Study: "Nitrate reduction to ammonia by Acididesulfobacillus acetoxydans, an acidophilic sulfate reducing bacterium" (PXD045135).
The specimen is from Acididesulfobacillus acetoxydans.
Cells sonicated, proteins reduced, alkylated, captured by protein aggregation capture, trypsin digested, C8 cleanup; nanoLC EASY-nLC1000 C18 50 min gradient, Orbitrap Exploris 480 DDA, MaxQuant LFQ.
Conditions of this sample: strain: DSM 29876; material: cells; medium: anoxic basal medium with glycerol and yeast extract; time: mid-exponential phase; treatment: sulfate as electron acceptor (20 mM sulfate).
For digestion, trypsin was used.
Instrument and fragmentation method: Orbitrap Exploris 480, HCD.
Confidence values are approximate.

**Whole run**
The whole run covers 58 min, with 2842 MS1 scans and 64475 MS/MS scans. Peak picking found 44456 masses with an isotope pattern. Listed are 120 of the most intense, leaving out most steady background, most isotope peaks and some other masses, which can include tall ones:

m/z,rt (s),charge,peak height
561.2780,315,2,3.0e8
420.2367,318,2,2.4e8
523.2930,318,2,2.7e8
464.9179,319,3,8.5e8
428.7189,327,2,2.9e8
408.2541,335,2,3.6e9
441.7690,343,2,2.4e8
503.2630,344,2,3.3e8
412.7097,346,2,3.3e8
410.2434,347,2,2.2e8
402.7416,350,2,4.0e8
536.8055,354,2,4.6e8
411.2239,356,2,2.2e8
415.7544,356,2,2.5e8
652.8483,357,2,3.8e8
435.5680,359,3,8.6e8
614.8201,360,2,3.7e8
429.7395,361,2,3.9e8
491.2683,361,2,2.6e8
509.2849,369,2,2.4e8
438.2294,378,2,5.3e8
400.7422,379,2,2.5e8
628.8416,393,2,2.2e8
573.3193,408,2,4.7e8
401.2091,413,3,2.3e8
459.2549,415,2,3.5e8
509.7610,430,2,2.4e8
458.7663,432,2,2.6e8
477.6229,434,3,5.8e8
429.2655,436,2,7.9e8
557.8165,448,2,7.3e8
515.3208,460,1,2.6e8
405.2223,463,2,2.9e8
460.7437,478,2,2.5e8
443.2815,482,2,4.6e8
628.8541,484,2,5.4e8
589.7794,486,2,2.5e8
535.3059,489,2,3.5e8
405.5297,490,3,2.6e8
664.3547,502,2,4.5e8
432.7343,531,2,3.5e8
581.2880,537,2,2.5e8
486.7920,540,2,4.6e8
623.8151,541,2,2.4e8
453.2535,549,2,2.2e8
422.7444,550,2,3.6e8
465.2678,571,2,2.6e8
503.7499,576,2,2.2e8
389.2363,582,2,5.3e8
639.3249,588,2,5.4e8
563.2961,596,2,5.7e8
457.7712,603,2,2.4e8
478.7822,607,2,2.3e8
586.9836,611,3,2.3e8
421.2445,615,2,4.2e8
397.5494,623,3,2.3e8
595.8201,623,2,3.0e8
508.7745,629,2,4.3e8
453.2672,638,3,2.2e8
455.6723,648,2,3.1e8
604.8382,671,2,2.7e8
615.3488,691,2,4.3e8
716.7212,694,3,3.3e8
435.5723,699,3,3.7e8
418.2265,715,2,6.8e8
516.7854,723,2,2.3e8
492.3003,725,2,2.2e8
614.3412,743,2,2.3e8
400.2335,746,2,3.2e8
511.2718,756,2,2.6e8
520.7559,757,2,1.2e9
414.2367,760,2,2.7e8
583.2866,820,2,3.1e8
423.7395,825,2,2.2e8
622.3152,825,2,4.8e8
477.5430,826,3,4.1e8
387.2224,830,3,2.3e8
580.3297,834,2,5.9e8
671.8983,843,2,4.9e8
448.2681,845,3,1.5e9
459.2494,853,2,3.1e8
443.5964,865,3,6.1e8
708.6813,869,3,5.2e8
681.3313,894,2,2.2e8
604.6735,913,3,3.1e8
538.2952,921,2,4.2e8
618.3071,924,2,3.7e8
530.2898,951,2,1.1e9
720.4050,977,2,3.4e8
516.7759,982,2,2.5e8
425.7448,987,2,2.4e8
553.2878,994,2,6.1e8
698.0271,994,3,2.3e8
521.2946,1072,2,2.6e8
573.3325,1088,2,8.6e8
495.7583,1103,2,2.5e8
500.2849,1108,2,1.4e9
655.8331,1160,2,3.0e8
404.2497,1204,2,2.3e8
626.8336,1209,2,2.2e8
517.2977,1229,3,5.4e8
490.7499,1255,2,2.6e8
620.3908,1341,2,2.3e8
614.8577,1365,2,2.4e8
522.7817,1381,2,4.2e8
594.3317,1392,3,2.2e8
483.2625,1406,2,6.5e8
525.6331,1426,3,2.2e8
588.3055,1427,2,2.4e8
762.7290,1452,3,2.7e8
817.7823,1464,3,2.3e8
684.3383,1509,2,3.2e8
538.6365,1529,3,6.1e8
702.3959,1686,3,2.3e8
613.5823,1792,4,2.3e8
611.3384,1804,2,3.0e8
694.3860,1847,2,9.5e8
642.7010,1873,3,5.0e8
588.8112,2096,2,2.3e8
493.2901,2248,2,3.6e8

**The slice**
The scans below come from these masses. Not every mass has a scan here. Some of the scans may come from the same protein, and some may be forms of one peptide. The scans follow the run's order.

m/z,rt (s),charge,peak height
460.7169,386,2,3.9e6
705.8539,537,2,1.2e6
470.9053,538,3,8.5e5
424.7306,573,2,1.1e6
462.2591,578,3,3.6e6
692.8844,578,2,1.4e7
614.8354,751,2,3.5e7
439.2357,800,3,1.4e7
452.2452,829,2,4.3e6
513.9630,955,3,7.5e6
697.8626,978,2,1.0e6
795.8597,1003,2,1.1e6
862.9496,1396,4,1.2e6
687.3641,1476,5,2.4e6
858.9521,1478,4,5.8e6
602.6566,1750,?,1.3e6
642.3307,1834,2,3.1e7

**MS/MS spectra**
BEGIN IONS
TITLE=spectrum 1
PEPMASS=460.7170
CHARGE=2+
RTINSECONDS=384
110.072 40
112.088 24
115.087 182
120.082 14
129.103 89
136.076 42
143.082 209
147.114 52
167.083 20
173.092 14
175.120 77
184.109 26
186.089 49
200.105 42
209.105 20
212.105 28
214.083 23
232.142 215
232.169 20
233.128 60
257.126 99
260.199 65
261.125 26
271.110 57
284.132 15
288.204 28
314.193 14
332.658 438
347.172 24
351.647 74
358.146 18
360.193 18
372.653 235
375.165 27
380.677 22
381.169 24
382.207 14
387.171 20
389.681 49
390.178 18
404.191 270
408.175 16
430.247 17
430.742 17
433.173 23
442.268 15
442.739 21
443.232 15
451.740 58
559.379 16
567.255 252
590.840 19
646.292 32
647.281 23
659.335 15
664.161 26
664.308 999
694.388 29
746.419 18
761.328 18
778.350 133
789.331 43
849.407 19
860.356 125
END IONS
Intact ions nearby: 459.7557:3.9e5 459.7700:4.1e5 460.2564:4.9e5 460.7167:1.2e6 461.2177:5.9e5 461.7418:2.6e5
Likeliest peptide: AANPYGDGR [0.99]
Protein: UDP-N-acetylglucosamine 2-epimerase (non-hydrolyzing) (DEACI_0363, A0A8S0XAE5)
Peak assignments:
664.308 y6+
332.658 y6++
404.191 y4+
567.255 y5+
232.142 y2+
143.082 b2+
115.087 a2+
778.350 y7+
257.126 b3+
175.120 y1+
233.128 int PY-CO
389.681 y7++
186.089 int AN
136.076 Y immonium
646.292 y6-H2O+
212.105 int NP
375.165 int NPY
184.109 int NP-CO
261.125 int PY
112.088 R-NH3 immonium
347.172 y3+
381.169 y7-NH3++
433.173 int PYGD
647.281 y6-NH3+
380.677 y7-H2O++
761.328 y7-NH3+
284.132 y5++

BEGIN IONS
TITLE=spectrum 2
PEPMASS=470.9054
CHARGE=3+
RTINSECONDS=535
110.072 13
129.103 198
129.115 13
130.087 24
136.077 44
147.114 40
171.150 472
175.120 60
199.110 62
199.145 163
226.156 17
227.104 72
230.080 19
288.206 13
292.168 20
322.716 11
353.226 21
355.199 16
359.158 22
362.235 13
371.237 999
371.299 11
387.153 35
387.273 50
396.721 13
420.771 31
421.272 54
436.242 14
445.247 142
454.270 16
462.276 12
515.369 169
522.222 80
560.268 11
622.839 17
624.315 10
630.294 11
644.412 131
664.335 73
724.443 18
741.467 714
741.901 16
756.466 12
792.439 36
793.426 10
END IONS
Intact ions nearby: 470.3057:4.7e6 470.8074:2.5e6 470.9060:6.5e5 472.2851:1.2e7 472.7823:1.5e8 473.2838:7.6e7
Likeliest peptide: YKDDPKSDMALK [0.90]
Protein: Alanine--tRNA ligase (alaS, A0A8S0WYL7)
Peak assignments:
129.103 y1-H2O+
445.247 y8++
522.222 b4+
664.335 y6+
136.077 Y immonium
147.114 y1+
792.439 y7+
130.087 y1-NH3+
292.168 b2+
436.242 y8-H2O++
396.721 y7++
462.276 y4+
560.268 y10++
624.315 y11++
Likely also present: VVPEKVLR (2+), giving y1+ 175.120, b2+ 199.145, y2+ 288.206, y3+ 387.273, y4+ 515.369, y5+ 644.412, y6+ 741.467

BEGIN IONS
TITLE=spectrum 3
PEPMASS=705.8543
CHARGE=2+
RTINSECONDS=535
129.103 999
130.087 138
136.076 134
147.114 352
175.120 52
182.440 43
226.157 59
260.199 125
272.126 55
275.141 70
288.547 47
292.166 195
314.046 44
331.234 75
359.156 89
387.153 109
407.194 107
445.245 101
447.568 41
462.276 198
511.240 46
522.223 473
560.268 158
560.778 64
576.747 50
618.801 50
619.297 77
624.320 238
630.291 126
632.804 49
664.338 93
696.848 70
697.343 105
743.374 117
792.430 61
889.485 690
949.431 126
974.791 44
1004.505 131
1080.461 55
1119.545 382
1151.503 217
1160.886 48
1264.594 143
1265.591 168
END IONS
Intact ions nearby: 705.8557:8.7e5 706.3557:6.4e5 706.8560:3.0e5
Same neutral mass as scan 2, at another charge and at about the same time. Recurring here: scan 2's b4+, y1+, y4+, y6+, y7+, y8++, y10++ and y11++.
Likeliest peptide: YKDDPKSDMALK [0.99]
Protein: Alanine--tRNA ligase (alaS, A0A8S0WYL7)
Peak assignments:
129.103 y1-H2O+
889.485 y8+
522.223 b4+
1119.545 y10+
147.114 y1+
624.320 y11++
1151.503 b10+
462.276 y4+
292.166 b2+
1265.591 b11+ M+1
560.268 y10++
1264.594 b11+
130.087 y1-NH3+
136.076 Y immonium
1004.505 y9+
630.291 int PKSDMA
949.431 b8+
260.199 y2+
407.194 b3+
697.343 parent-NH3++
445.245 y8++
664.338 y6+
359.156 int KDD
331.234 y3+
696.848 parent-H2O++
275.141 b2-NH3+
792.430 y7+
226.157 int PK
1080.461 b9+
632.804 b11++

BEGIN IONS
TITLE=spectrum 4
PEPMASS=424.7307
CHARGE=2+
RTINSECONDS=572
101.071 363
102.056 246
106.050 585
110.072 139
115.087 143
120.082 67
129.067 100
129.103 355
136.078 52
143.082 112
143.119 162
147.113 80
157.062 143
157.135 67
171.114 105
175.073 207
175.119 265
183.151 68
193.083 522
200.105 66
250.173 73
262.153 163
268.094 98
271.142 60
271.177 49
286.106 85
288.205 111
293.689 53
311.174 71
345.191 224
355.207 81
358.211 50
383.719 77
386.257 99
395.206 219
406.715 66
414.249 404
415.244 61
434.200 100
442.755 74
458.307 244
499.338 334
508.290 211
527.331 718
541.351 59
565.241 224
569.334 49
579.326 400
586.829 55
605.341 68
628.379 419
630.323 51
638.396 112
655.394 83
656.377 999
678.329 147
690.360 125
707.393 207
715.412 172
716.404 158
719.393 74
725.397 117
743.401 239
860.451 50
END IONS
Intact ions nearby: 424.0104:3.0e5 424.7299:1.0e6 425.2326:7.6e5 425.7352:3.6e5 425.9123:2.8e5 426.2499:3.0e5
Likeliest peptide: SRGLIESS [0.95]
Protein: UDP-N-acetylglucosamine 2-epimerase (non-hydrolyzing) (DEACI_0363, A0A8S0XAE5)
Peak assignments:
656.377 b6+
527.331 b5+
106.050 y1+
193.083 y2+
628.379 a6+
414.249 b4+
499.338 a5+
102.056 E immonium
175.073 y2-H2O+
725.397 b7-H2O+

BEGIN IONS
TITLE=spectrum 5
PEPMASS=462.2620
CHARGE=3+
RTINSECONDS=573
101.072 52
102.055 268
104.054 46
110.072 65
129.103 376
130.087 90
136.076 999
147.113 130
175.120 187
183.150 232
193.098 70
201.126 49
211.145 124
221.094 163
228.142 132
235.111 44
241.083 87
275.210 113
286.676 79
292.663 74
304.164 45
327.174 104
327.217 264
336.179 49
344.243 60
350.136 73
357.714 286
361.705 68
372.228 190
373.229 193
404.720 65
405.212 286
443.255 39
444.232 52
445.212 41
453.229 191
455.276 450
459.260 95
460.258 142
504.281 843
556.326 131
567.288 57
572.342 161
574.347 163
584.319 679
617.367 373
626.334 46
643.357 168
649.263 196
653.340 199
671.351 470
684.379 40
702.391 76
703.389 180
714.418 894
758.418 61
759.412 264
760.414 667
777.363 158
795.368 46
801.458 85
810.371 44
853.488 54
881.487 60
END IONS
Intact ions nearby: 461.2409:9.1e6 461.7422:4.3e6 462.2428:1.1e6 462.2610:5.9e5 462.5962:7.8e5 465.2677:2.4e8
Likeliest peptide: RAVQESPIVTER [0.99]
Protein: Alanine--tRNA ligase (alaS, A0A8S0WYL7)
Peak assignments:
714.418 y6+
504.281 y4+
584.319 b5+
671.351 b6+
455.276 b4+
617.367 y5+
405.212 y3+
357.714 y6++
102.055 E immonium
327.217 b3+
183.150 int PI-CO
653.340 b6-H2O+
175.120 y1+
643.357 a6+
228.142 b4++
556.326 a5+
211.145 int PI
327.174 b6-H2O++
801.458 y7+
292.663 b5++
881.487 b8+
567.288 b5-NH3+
101.072 Q immonium
201.126 int VT
336.179 b6++
304.164 y2+
443.255 int IVTE
Likely also present: YGELSPGAK (2+), giving y1+ 147.113, b2+ 221.094, b3+ 350.136, y4+ 372.228, y5+ 459.260, y6+ 572.342

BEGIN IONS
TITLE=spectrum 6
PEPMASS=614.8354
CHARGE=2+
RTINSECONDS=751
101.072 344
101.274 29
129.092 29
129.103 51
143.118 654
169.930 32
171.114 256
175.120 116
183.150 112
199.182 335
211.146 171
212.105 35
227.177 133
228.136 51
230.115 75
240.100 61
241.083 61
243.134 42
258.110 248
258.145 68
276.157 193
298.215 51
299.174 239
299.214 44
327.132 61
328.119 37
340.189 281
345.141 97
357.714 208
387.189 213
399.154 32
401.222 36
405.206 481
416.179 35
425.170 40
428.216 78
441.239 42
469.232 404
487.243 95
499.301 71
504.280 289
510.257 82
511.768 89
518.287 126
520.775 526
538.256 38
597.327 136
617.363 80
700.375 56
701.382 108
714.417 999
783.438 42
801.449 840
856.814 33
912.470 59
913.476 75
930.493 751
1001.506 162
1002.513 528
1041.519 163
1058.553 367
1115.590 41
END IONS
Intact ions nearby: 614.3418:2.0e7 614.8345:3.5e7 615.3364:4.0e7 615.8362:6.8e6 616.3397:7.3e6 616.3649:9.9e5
Compared with scan 5, this peptide measures about 156.11 Da lighter. Recurring here: that scan's y1+, y4+, y5+, y6+, y6++ and y7+. Shifted by that mass: that scan's b3+ to 171.114 (b2+ here), b4+ to 299.174 (b3+ here), b5+ to 428.216 (b4+ here).
Likeliest peptide: AVQESPIVTER [0.99]
Protein: Alanine--tRNA ligase (alaS, A0A8S0WYL7)
Peak assignments:
714.417 y6+
801.449 y7+
930.493 y8+
143.118 a2+
520.775 y9-H2O++
1058.553 y9+
101.072 Q immonium
504.280 y4+
171.114 b2+
258.110 int QE
299.174 b3+
357.714 y6++
211.146 int PI
1041.519 y9-NH3+
175.120 y1+
183.150 int PI-CO
345.141 int QES
617.363 y5+
428.216 b4+
230.115 int QE-CO
240.100 int QE-H2O
327.132 int QES-H2O
228.136 int VQ
783.438 y7-H2O+
Likely also present: IIAETSNPNLR (2+), giving b2+ 227.177, b3+ 298.215, y4+ 499.301, y6+ 700.375, y9+ 1001.506

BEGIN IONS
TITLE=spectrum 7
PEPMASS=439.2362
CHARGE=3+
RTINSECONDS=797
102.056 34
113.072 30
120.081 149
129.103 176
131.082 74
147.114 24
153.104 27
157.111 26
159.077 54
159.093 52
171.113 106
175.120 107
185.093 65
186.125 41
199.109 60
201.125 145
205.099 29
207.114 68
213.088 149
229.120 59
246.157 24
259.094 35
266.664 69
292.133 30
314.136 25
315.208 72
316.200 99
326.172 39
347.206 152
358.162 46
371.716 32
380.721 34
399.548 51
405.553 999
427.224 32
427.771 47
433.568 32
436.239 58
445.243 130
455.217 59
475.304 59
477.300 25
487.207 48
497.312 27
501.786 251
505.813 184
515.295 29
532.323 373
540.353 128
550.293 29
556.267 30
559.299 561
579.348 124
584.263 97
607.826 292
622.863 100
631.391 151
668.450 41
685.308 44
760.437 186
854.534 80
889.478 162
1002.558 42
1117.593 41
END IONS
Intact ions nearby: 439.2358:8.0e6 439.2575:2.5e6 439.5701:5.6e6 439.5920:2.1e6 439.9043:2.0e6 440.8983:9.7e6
Likeliest peptide: TPDLEEVGKTAR [0.99]
Protein: Alanine--tRNA ligase (alaS, A0A8S0WYL7)
Peak assignments:
405.553 y11+++
559.299 y10++
532.323 y5+
607.826 y11++
501.786 y9++
760.437 y7+
889.478 y8+
347.206 y3+
631.391 y6+
213.088 int PD
201.125 int DL-CO
445.243 y8++
175.120 y1+
171.113 a2+
316.200 y6++
584.263 int PDLEE
266.664 y5++
185.093 int PD-CO
199.109 b2+
475.304 y4+
229.120 int DL
455.217 int PDLE
436.239 y8-H2O++
487.207 int DLEE
358.162 int DLE
685.308 b6+
1002.558 y9+
1117.593 y10+
186.125 int GK
326.172 int PDL
259.094 int EE
380.721 y7++
102.056 E immonium
427.224 b4+
371.716 y7-H2O++
556.267 b5+
550.293 y10-H2O++
515.295 y5-NH3+
157.111 y1-H2O+
314.136 b3+
246.157 y2+

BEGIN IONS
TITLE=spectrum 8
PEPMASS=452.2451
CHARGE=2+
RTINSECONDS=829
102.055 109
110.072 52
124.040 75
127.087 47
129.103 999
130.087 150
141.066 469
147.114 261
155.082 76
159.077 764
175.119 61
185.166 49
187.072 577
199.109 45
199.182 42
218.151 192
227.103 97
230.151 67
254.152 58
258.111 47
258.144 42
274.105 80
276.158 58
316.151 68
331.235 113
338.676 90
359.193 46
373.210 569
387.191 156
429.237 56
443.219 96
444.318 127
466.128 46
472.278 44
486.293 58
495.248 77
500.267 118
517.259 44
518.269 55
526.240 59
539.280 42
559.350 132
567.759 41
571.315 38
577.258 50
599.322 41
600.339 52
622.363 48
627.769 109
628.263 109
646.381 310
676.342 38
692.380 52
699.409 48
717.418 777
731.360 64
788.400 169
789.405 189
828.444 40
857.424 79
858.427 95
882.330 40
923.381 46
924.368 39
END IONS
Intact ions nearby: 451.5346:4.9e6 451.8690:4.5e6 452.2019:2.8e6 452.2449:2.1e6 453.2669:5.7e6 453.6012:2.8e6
Likeliest peptide: GEASDLLAK [0.99]
Protein: Alanine--tRNA ligase (alaS, A0A8S0WYL7)
Peak assignments:
129.103 y1-H2O+
717.418 y7+
159.077 a2+
187.072 b2+
646.381 y6+
147.114 y1+
218.151 y2+
387.191 int ASDL
130.087 y1-NH3+
559.350 y5+
444.318 y4+
331.235 y3+
102.055 E immonium
274.105 int ASD
316.151 int SDL
429.237 int SDLL
699.409 y7-H2O+
258.111 b3+
828.444 y8-H2O+

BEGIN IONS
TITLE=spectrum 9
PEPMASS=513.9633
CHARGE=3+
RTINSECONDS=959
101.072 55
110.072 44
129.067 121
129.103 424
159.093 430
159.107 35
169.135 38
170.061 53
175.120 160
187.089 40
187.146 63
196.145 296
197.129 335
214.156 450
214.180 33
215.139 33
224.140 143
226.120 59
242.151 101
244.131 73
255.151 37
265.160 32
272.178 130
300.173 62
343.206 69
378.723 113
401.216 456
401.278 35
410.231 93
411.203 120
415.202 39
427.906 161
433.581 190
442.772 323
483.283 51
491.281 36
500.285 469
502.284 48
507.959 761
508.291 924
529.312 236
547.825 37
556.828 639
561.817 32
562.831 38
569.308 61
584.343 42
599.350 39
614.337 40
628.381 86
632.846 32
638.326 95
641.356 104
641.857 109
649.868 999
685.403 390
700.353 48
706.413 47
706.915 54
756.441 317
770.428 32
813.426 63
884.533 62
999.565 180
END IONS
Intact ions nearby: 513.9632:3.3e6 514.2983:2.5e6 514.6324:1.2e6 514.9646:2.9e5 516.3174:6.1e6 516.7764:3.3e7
Likeliest peptide: QIWLDKAGVKPER [0.99]
Protein: Alanine--tRNA ligase (alaS, A0A8S0WYL7)
Peak assignments:
649.868 y11++
508.291 parent-NH3+++
507.959 parent-H2O+++
556.828 y10++
500.285 y9++
401.216 y3+
214.156 a2+
159.093 W immonium
685.403 y6+
442.772 y8++
756.441 y7+
529.312 y4+
433.581 y11+++
999.565 y9+
175.120 y1+
224.140 b2-H2O+
272.178 int IW-CO
129.067 int AG
411.203 b3-NH3+
378.723 y7++
641.857 y11-NH3++ M+1
641.356 y11-NH3++
242.151 b2+
628.381 y5+
244.131 int DK
343.206 y6++
300.173 int IW
884.533 y8+
101.072 a1+
706.915 y12++ M+1
706.413 y12++
415.202 int WLD
547.825 y10-H2O++
491.281 y9-H2O++
265.160 y4++
561.817 b10-NH3++

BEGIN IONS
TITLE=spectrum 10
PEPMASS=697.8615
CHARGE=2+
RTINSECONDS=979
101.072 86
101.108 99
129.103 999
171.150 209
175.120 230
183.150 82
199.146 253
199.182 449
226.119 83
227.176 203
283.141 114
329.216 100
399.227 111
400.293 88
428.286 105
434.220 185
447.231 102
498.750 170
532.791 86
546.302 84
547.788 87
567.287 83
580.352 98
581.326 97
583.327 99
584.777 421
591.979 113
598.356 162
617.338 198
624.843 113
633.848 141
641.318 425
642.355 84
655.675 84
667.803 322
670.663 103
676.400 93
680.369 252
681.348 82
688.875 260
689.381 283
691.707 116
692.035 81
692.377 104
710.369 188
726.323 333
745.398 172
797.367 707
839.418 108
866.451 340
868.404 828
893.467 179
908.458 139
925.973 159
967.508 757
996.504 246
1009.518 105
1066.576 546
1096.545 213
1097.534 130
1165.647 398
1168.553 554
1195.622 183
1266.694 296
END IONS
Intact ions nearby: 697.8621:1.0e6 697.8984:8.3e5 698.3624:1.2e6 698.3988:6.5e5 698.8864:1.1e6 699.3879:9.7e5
Likeliest peptide: LLGDKAAYEGMAR [0.99]
Protein: UDP-N-acetylglucosamine 2-epimerase (non-hydrolyzing) (DEACI_0363, A0A8S0XAE5)
Peak assignments:
868.404 y8+
797.367 y7+
1168.553 y11+
199.182 a2+
641.318 y12++
584.777 y11++
726.323 y6+
996.504 y9+
175.120 y1+
227.176 b2+
434.220 y4+
498.750 y9++
598.356 b6+
399.227 b4+
101.108 K immonium
580.352 b6-H2O+
581.326 b6-NH3+
Likely also present: KTVVTGVEMFRK (2+), giving b4+ 428.286, y5+ 710.369, y8+ 967.508, y9+ 1066.576, y10+ 1165.647, y11+ 1266.694

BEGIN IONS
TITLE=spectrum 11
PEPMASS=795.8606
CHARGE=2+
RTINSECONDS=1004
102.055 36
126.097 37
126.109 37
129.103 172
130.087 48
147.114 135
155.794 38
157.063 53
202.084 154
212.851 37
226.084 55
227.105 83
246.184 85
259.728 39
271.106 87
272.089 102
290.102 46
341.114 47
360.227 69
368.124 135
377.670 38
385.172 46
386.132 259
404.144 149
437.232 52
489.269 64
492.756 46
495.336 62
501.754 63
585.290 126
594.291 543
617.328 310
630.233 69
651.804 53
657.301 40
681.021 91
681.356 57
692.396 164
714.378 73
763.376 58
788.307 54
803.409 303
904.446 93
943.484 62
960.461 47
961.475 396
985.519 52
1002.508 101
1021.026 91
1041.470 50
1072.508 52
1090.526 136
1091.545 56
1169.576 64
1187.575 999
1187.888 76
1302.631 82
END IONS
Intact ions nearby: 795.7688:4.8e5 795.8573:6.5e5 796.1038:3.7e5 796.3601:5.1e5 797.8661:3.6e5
Likeliest peptide: GGSSDPEGTWGAENVK [0.99]
Protein: Acetoacetate-CoA ligase/acetate-CoA ligase (DEACI_0118, A0A8S0WDS1)
Peak assignments:
1187.575 y11+
594.291 y11++
961.475 y9+
617.328 y6+
803.409 y7+
386.132 b5-H2O+
129.103 y1-H2O+
202.084 b3+
404.144 b5+
1090.526 y10+
147.114 y1+
585.290 y11-H2O++
272.089 int SSD-H2O
904.446 y8+
271.106 b4-H2O+
246.184 y2+
227.105 int PE
630.233 b7+
360.227 y3+
489.269 y4+
1169.576 y11-H2O+
788.307 b9+
651.804 y12++
1072.508 y10-H2O+
130.087 y1-NH3+
385.172 int PEGT
290.102 int SSD
102.055 E immonium

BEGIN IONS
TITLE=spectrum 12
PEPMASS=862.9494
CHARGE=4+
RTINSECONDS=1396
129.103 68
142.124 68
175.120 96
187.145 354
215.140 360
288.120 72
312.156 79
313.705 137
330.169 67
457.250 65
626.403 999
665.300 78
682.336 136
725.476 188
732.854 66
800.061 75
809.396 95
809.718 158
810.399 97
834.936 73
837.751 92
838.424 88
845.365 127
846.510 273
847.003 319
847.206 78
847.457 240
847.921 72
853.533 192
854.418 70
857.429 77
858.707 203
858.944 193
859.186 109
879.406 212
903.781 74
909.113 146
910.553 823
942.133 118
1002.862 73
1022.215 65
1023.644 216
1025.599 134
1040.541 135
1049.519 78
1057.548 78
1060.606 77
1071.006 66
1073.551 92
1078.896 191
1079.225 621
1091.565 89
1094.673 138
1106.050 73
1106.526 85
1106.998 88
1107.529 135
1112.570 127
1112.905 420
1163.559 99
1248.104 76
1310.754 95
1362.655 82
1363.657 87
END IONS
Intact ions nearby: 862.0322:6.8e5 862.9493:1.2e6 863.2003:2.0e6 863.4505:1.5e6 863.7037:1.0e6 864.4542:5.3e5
Likeliest peptide: ITDGGGGGRPDM(ox)AQAGGKDPGKVSEALGQVPQIIR [0.90]
Protein: Alanine--tRNA ligase (alaS, A0A8S0WYL7)
Peak assignments:
626.403 y5+
910.553 y8+
1079.225 y33+++ M+1
1112.905 y34+++ M+1
215.140 b2+
187.145 a2+
846.510 y16++
1023.644 y9+
879.406 b19++
858.707 parent-NH3++++
853.533 y7+
1078.896 y33+++
725.476 y6+
1094.673 y10+
313.705 y5++
1040.541 y32+++
1112.570 y34+++
175.120 y1+
809.396 b26+++
1310.754 y12+
1362.655 b29++
312.156 b3-H2O+
665.300 b14++
1060.606 y21++
288.120 int SEA
330.169 b3+

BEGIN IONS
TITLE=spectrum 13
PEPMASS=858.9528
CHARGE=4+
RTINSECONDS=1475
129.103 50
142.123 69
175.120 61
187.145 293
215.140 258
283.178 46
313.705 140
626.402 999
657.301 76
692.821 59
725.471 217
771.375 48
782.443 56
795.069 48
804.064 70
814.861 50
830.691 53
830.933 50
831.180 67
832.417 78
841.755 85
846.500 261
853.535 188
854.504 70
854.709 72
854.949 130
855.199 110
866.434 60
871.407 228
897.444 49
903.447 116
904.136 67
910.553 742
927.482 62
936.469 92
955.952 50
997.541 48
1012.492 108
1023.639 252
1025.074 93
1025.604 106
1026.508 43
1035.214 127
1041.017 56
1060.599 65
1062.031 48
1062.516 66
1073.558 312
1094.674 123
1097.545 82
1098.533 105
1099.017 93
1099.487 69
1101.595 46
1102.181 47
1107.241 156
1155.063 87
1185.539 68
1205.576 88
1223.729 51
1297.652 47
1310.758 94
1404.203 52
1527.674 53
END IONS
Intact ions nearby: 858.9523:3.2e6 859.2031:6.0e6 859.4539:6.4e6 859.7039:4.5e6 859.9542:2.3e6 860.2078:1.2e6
Against scan 12, this peptide measures about 15.99 Da lighter. Recurring here: scan 12's y6+, y7+, y8+, y9+, y10+, y12+, y16++ and y21++. Moved by the same mass, divided by the ion's charge: that scan's b14++ to 657.301, b19++ to 871.407, b26+++ to 804.064, y32+++ to 1035.214, y33+++ to 1073.558.
Likeliest peptide: ITDGGGGGRPDMAQAGGKDPGKVSEALGQVPQIIR [0.99]
Protein: Alanine--tRNA ligase (alaS, A0A8S0WYL7)
Peak assignments:
626.402 y5+
910.553 y8+
1073.558 y33+++
187.145 a2+
846.500 y16++
215.140 b2+
1023.639 y9+
871.407 b19++
725.471 y6+
853.535 y7+
1107.241 y34+++
313.705 y5++
1035.214 y32+++
1094.674 y10+
903.447 b29+++
1012.492 b22++
1310.758 y12+
1025.074 y20++
936.469 b30+++
1205.576 b26++
841.755 b27+++
657.301 b14++
804.064 b26+++
1185.539 b13+
1060.599 y21++
175.120 y1+
692.821 b15++
1404.203 b30++
1223.729 y11+
771.375 b9+
1062.031 b23++
283.178 int PGK

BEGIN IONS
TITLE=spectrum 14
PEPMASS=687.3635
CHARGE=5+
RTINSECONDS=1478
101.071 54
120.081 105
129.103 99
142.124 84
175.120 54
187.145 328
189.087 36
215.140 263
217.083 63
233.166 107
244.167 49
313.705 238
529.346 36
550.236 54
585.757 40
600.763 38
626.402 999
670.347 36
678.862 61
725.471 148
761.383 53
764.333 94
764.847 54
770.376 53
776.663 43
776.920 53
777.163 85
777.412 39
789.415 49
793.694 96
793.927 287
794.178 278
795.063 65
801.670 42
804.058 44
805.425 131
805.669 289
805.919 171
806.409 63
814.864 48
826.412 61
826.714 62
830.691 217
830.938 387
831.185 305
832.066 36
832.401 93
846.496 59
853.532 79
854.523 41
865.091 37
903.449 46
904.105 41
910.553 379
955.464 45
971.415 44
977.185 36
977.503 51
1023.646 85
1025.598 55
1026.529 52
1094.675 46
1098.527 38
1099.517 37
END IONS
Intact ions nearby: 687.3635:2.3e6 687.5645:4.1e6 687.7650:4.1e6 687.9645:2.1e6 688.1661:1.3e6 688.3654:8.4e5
Same neutral mass as scan 13, in a different charge state and at about the same time. Shared peaks include scan 13's y5+, y5++, y6+, y7+, y8+, y9+, y10+ and y16++.
Likeliest peptide: ITDGGGGGRPDMAQAGGKDPGKVSEALGQVPQIIR [0.90]
Protein: Alanine--tRNA ligase (alaS, A0A8S0WYL7)
Peak assignments:
626.402 y5+
910.553 y8+
187.145 a2+
215.140 b2+
313.705 y5++
725.471 y6+
1023.646 y9+
853.532 y7+
846.496 y16++
175.120 y1+
101.071 Q immonium
903.449 b29+++
1094.675 y10+
804.058 b26+++
529.346 y4+

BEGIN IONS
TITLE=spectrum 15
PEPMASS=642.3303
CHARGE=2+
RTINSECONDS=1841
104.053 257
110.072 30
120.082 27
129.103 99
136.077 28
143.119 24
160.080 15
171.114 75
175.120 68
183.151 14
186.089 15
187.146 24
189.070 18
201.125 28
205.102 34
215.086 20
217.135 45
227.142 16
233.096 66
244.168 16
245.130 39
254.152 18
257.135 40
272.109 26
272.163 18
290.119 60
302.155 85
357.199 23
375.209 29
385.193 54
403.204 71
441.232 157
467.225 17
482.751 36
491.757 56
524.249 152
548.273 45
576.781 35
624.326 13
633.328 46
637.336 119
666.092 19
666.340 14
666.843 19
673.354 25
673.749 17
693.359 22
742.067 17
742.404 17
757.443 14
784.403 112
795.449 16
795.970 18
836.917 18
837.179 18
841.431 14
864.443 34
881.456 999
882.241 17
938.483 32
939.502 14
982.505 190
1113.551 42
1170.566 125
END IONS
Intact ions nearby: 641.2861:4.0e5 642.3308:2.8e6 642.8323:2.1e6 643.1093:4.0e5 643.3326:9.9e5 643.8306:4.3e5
Likeliest peptide: LGMTPFLGYER [0.99]
Protein: Alanine--tRNA ligase (alaS, A0A8S0WYL7)
Peak assignments:
881.456 y7+
104.053 M immonium
982.505 y8+
441.232 y7++
524.249 y4+
1170.566 y10+
637.336 y5+
784.403 y6+
302.155 b3+
171.114 b2+
403.204 b4+
175.120 y1+
233.096 int MT
290.119 int GMT
491.757 y8++
385.193 b4-H2O+
633.328 parent-H2O++
217.135 int PF-CO
548.273 y9-H2O++
1113.551 y9+
245.130 int PF
482.751 y8-H2O++
576.781 y10-H2O++
205.102 int MT-CO
375.209 a4+
136.077 Y immonium
120.082 F immonium
272.109 int GMT-H2O
143.119 a2+
215.086 int MT-H2O
189.070 int GM
742.404 b7-H2O+
467.225 y3+

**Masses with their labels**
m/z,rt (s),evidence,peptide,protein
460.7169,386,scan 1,AANPYGDGR,UDP-N-acetylglucosamine 2-epimerase (non-hydrolyzing) (A0A8S0XAE5)
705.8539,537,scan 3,YKDDPKSDMALK,alaS
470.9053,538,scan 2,YKDDPKSDMALK,alaS
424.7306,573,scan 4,SRGLIESS,UDP-N-acetylglucosamine 2-epimerase (non-hydrolyzing) (A0A8S0XAE5)
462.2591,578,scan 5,RAVQESPIVTER,alaS
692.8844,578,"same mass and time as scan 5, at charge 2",RAVQESPIVTER,alaS
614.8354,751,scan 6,AVQESPIVTER,alaS
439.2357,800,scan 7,TPDLEEVGKTAR,alaS
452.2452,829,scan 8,GEASDLLAK,alaS
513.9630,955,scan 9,QIWLDKAGVKPER,alaS
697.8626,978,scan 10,LLGDKAAYEGMAR,UDP-N-acetylglucosamine 2-epimerase (non-hydrolyzing) (A0A8S0XAE5)
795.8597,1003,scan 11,GGSSDPEGTWGAENVK,Acetoacetate-CoA ligase/acetate-CoA ligase (A0A8S0WDS1)
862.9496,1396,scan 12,ITDGGGGGRPDM(ox)AQAGGKDPGKVSEALGQVPQIIR,alaS
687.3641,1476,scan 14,ITDGGGGGRPDMAQAGGKDPGKVSEALGQVPQIIR,alaS
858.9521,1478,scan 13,ITDGGGGGRPDMAQAGGKDPGKVSEALGQVPQIIR,alaS
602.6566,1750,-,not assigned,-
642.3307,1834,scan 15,LGMTPFLGYER,alaS

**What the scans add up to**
- Scans 1, 4 and 10: 3 peptides of UDP-N-acetylglucosamine 2-epimerase (non-hydrolyzing) (DEACI_0363, A0A8S0XAE5). These scans cover residues 340-361 and 374-381 of its 381 residues.
- Scans 2, 3, 5, 6, 7, 8, 9, 12, 13, 14 and 15: 8 peptides of Alanine--tRNA ligase (alaS, A0A8S0WYL7). These scans cover residues 70-81, 134-146, 260-271, 436-447, 451-461, 755-763 and 837-871 of its 875 residues.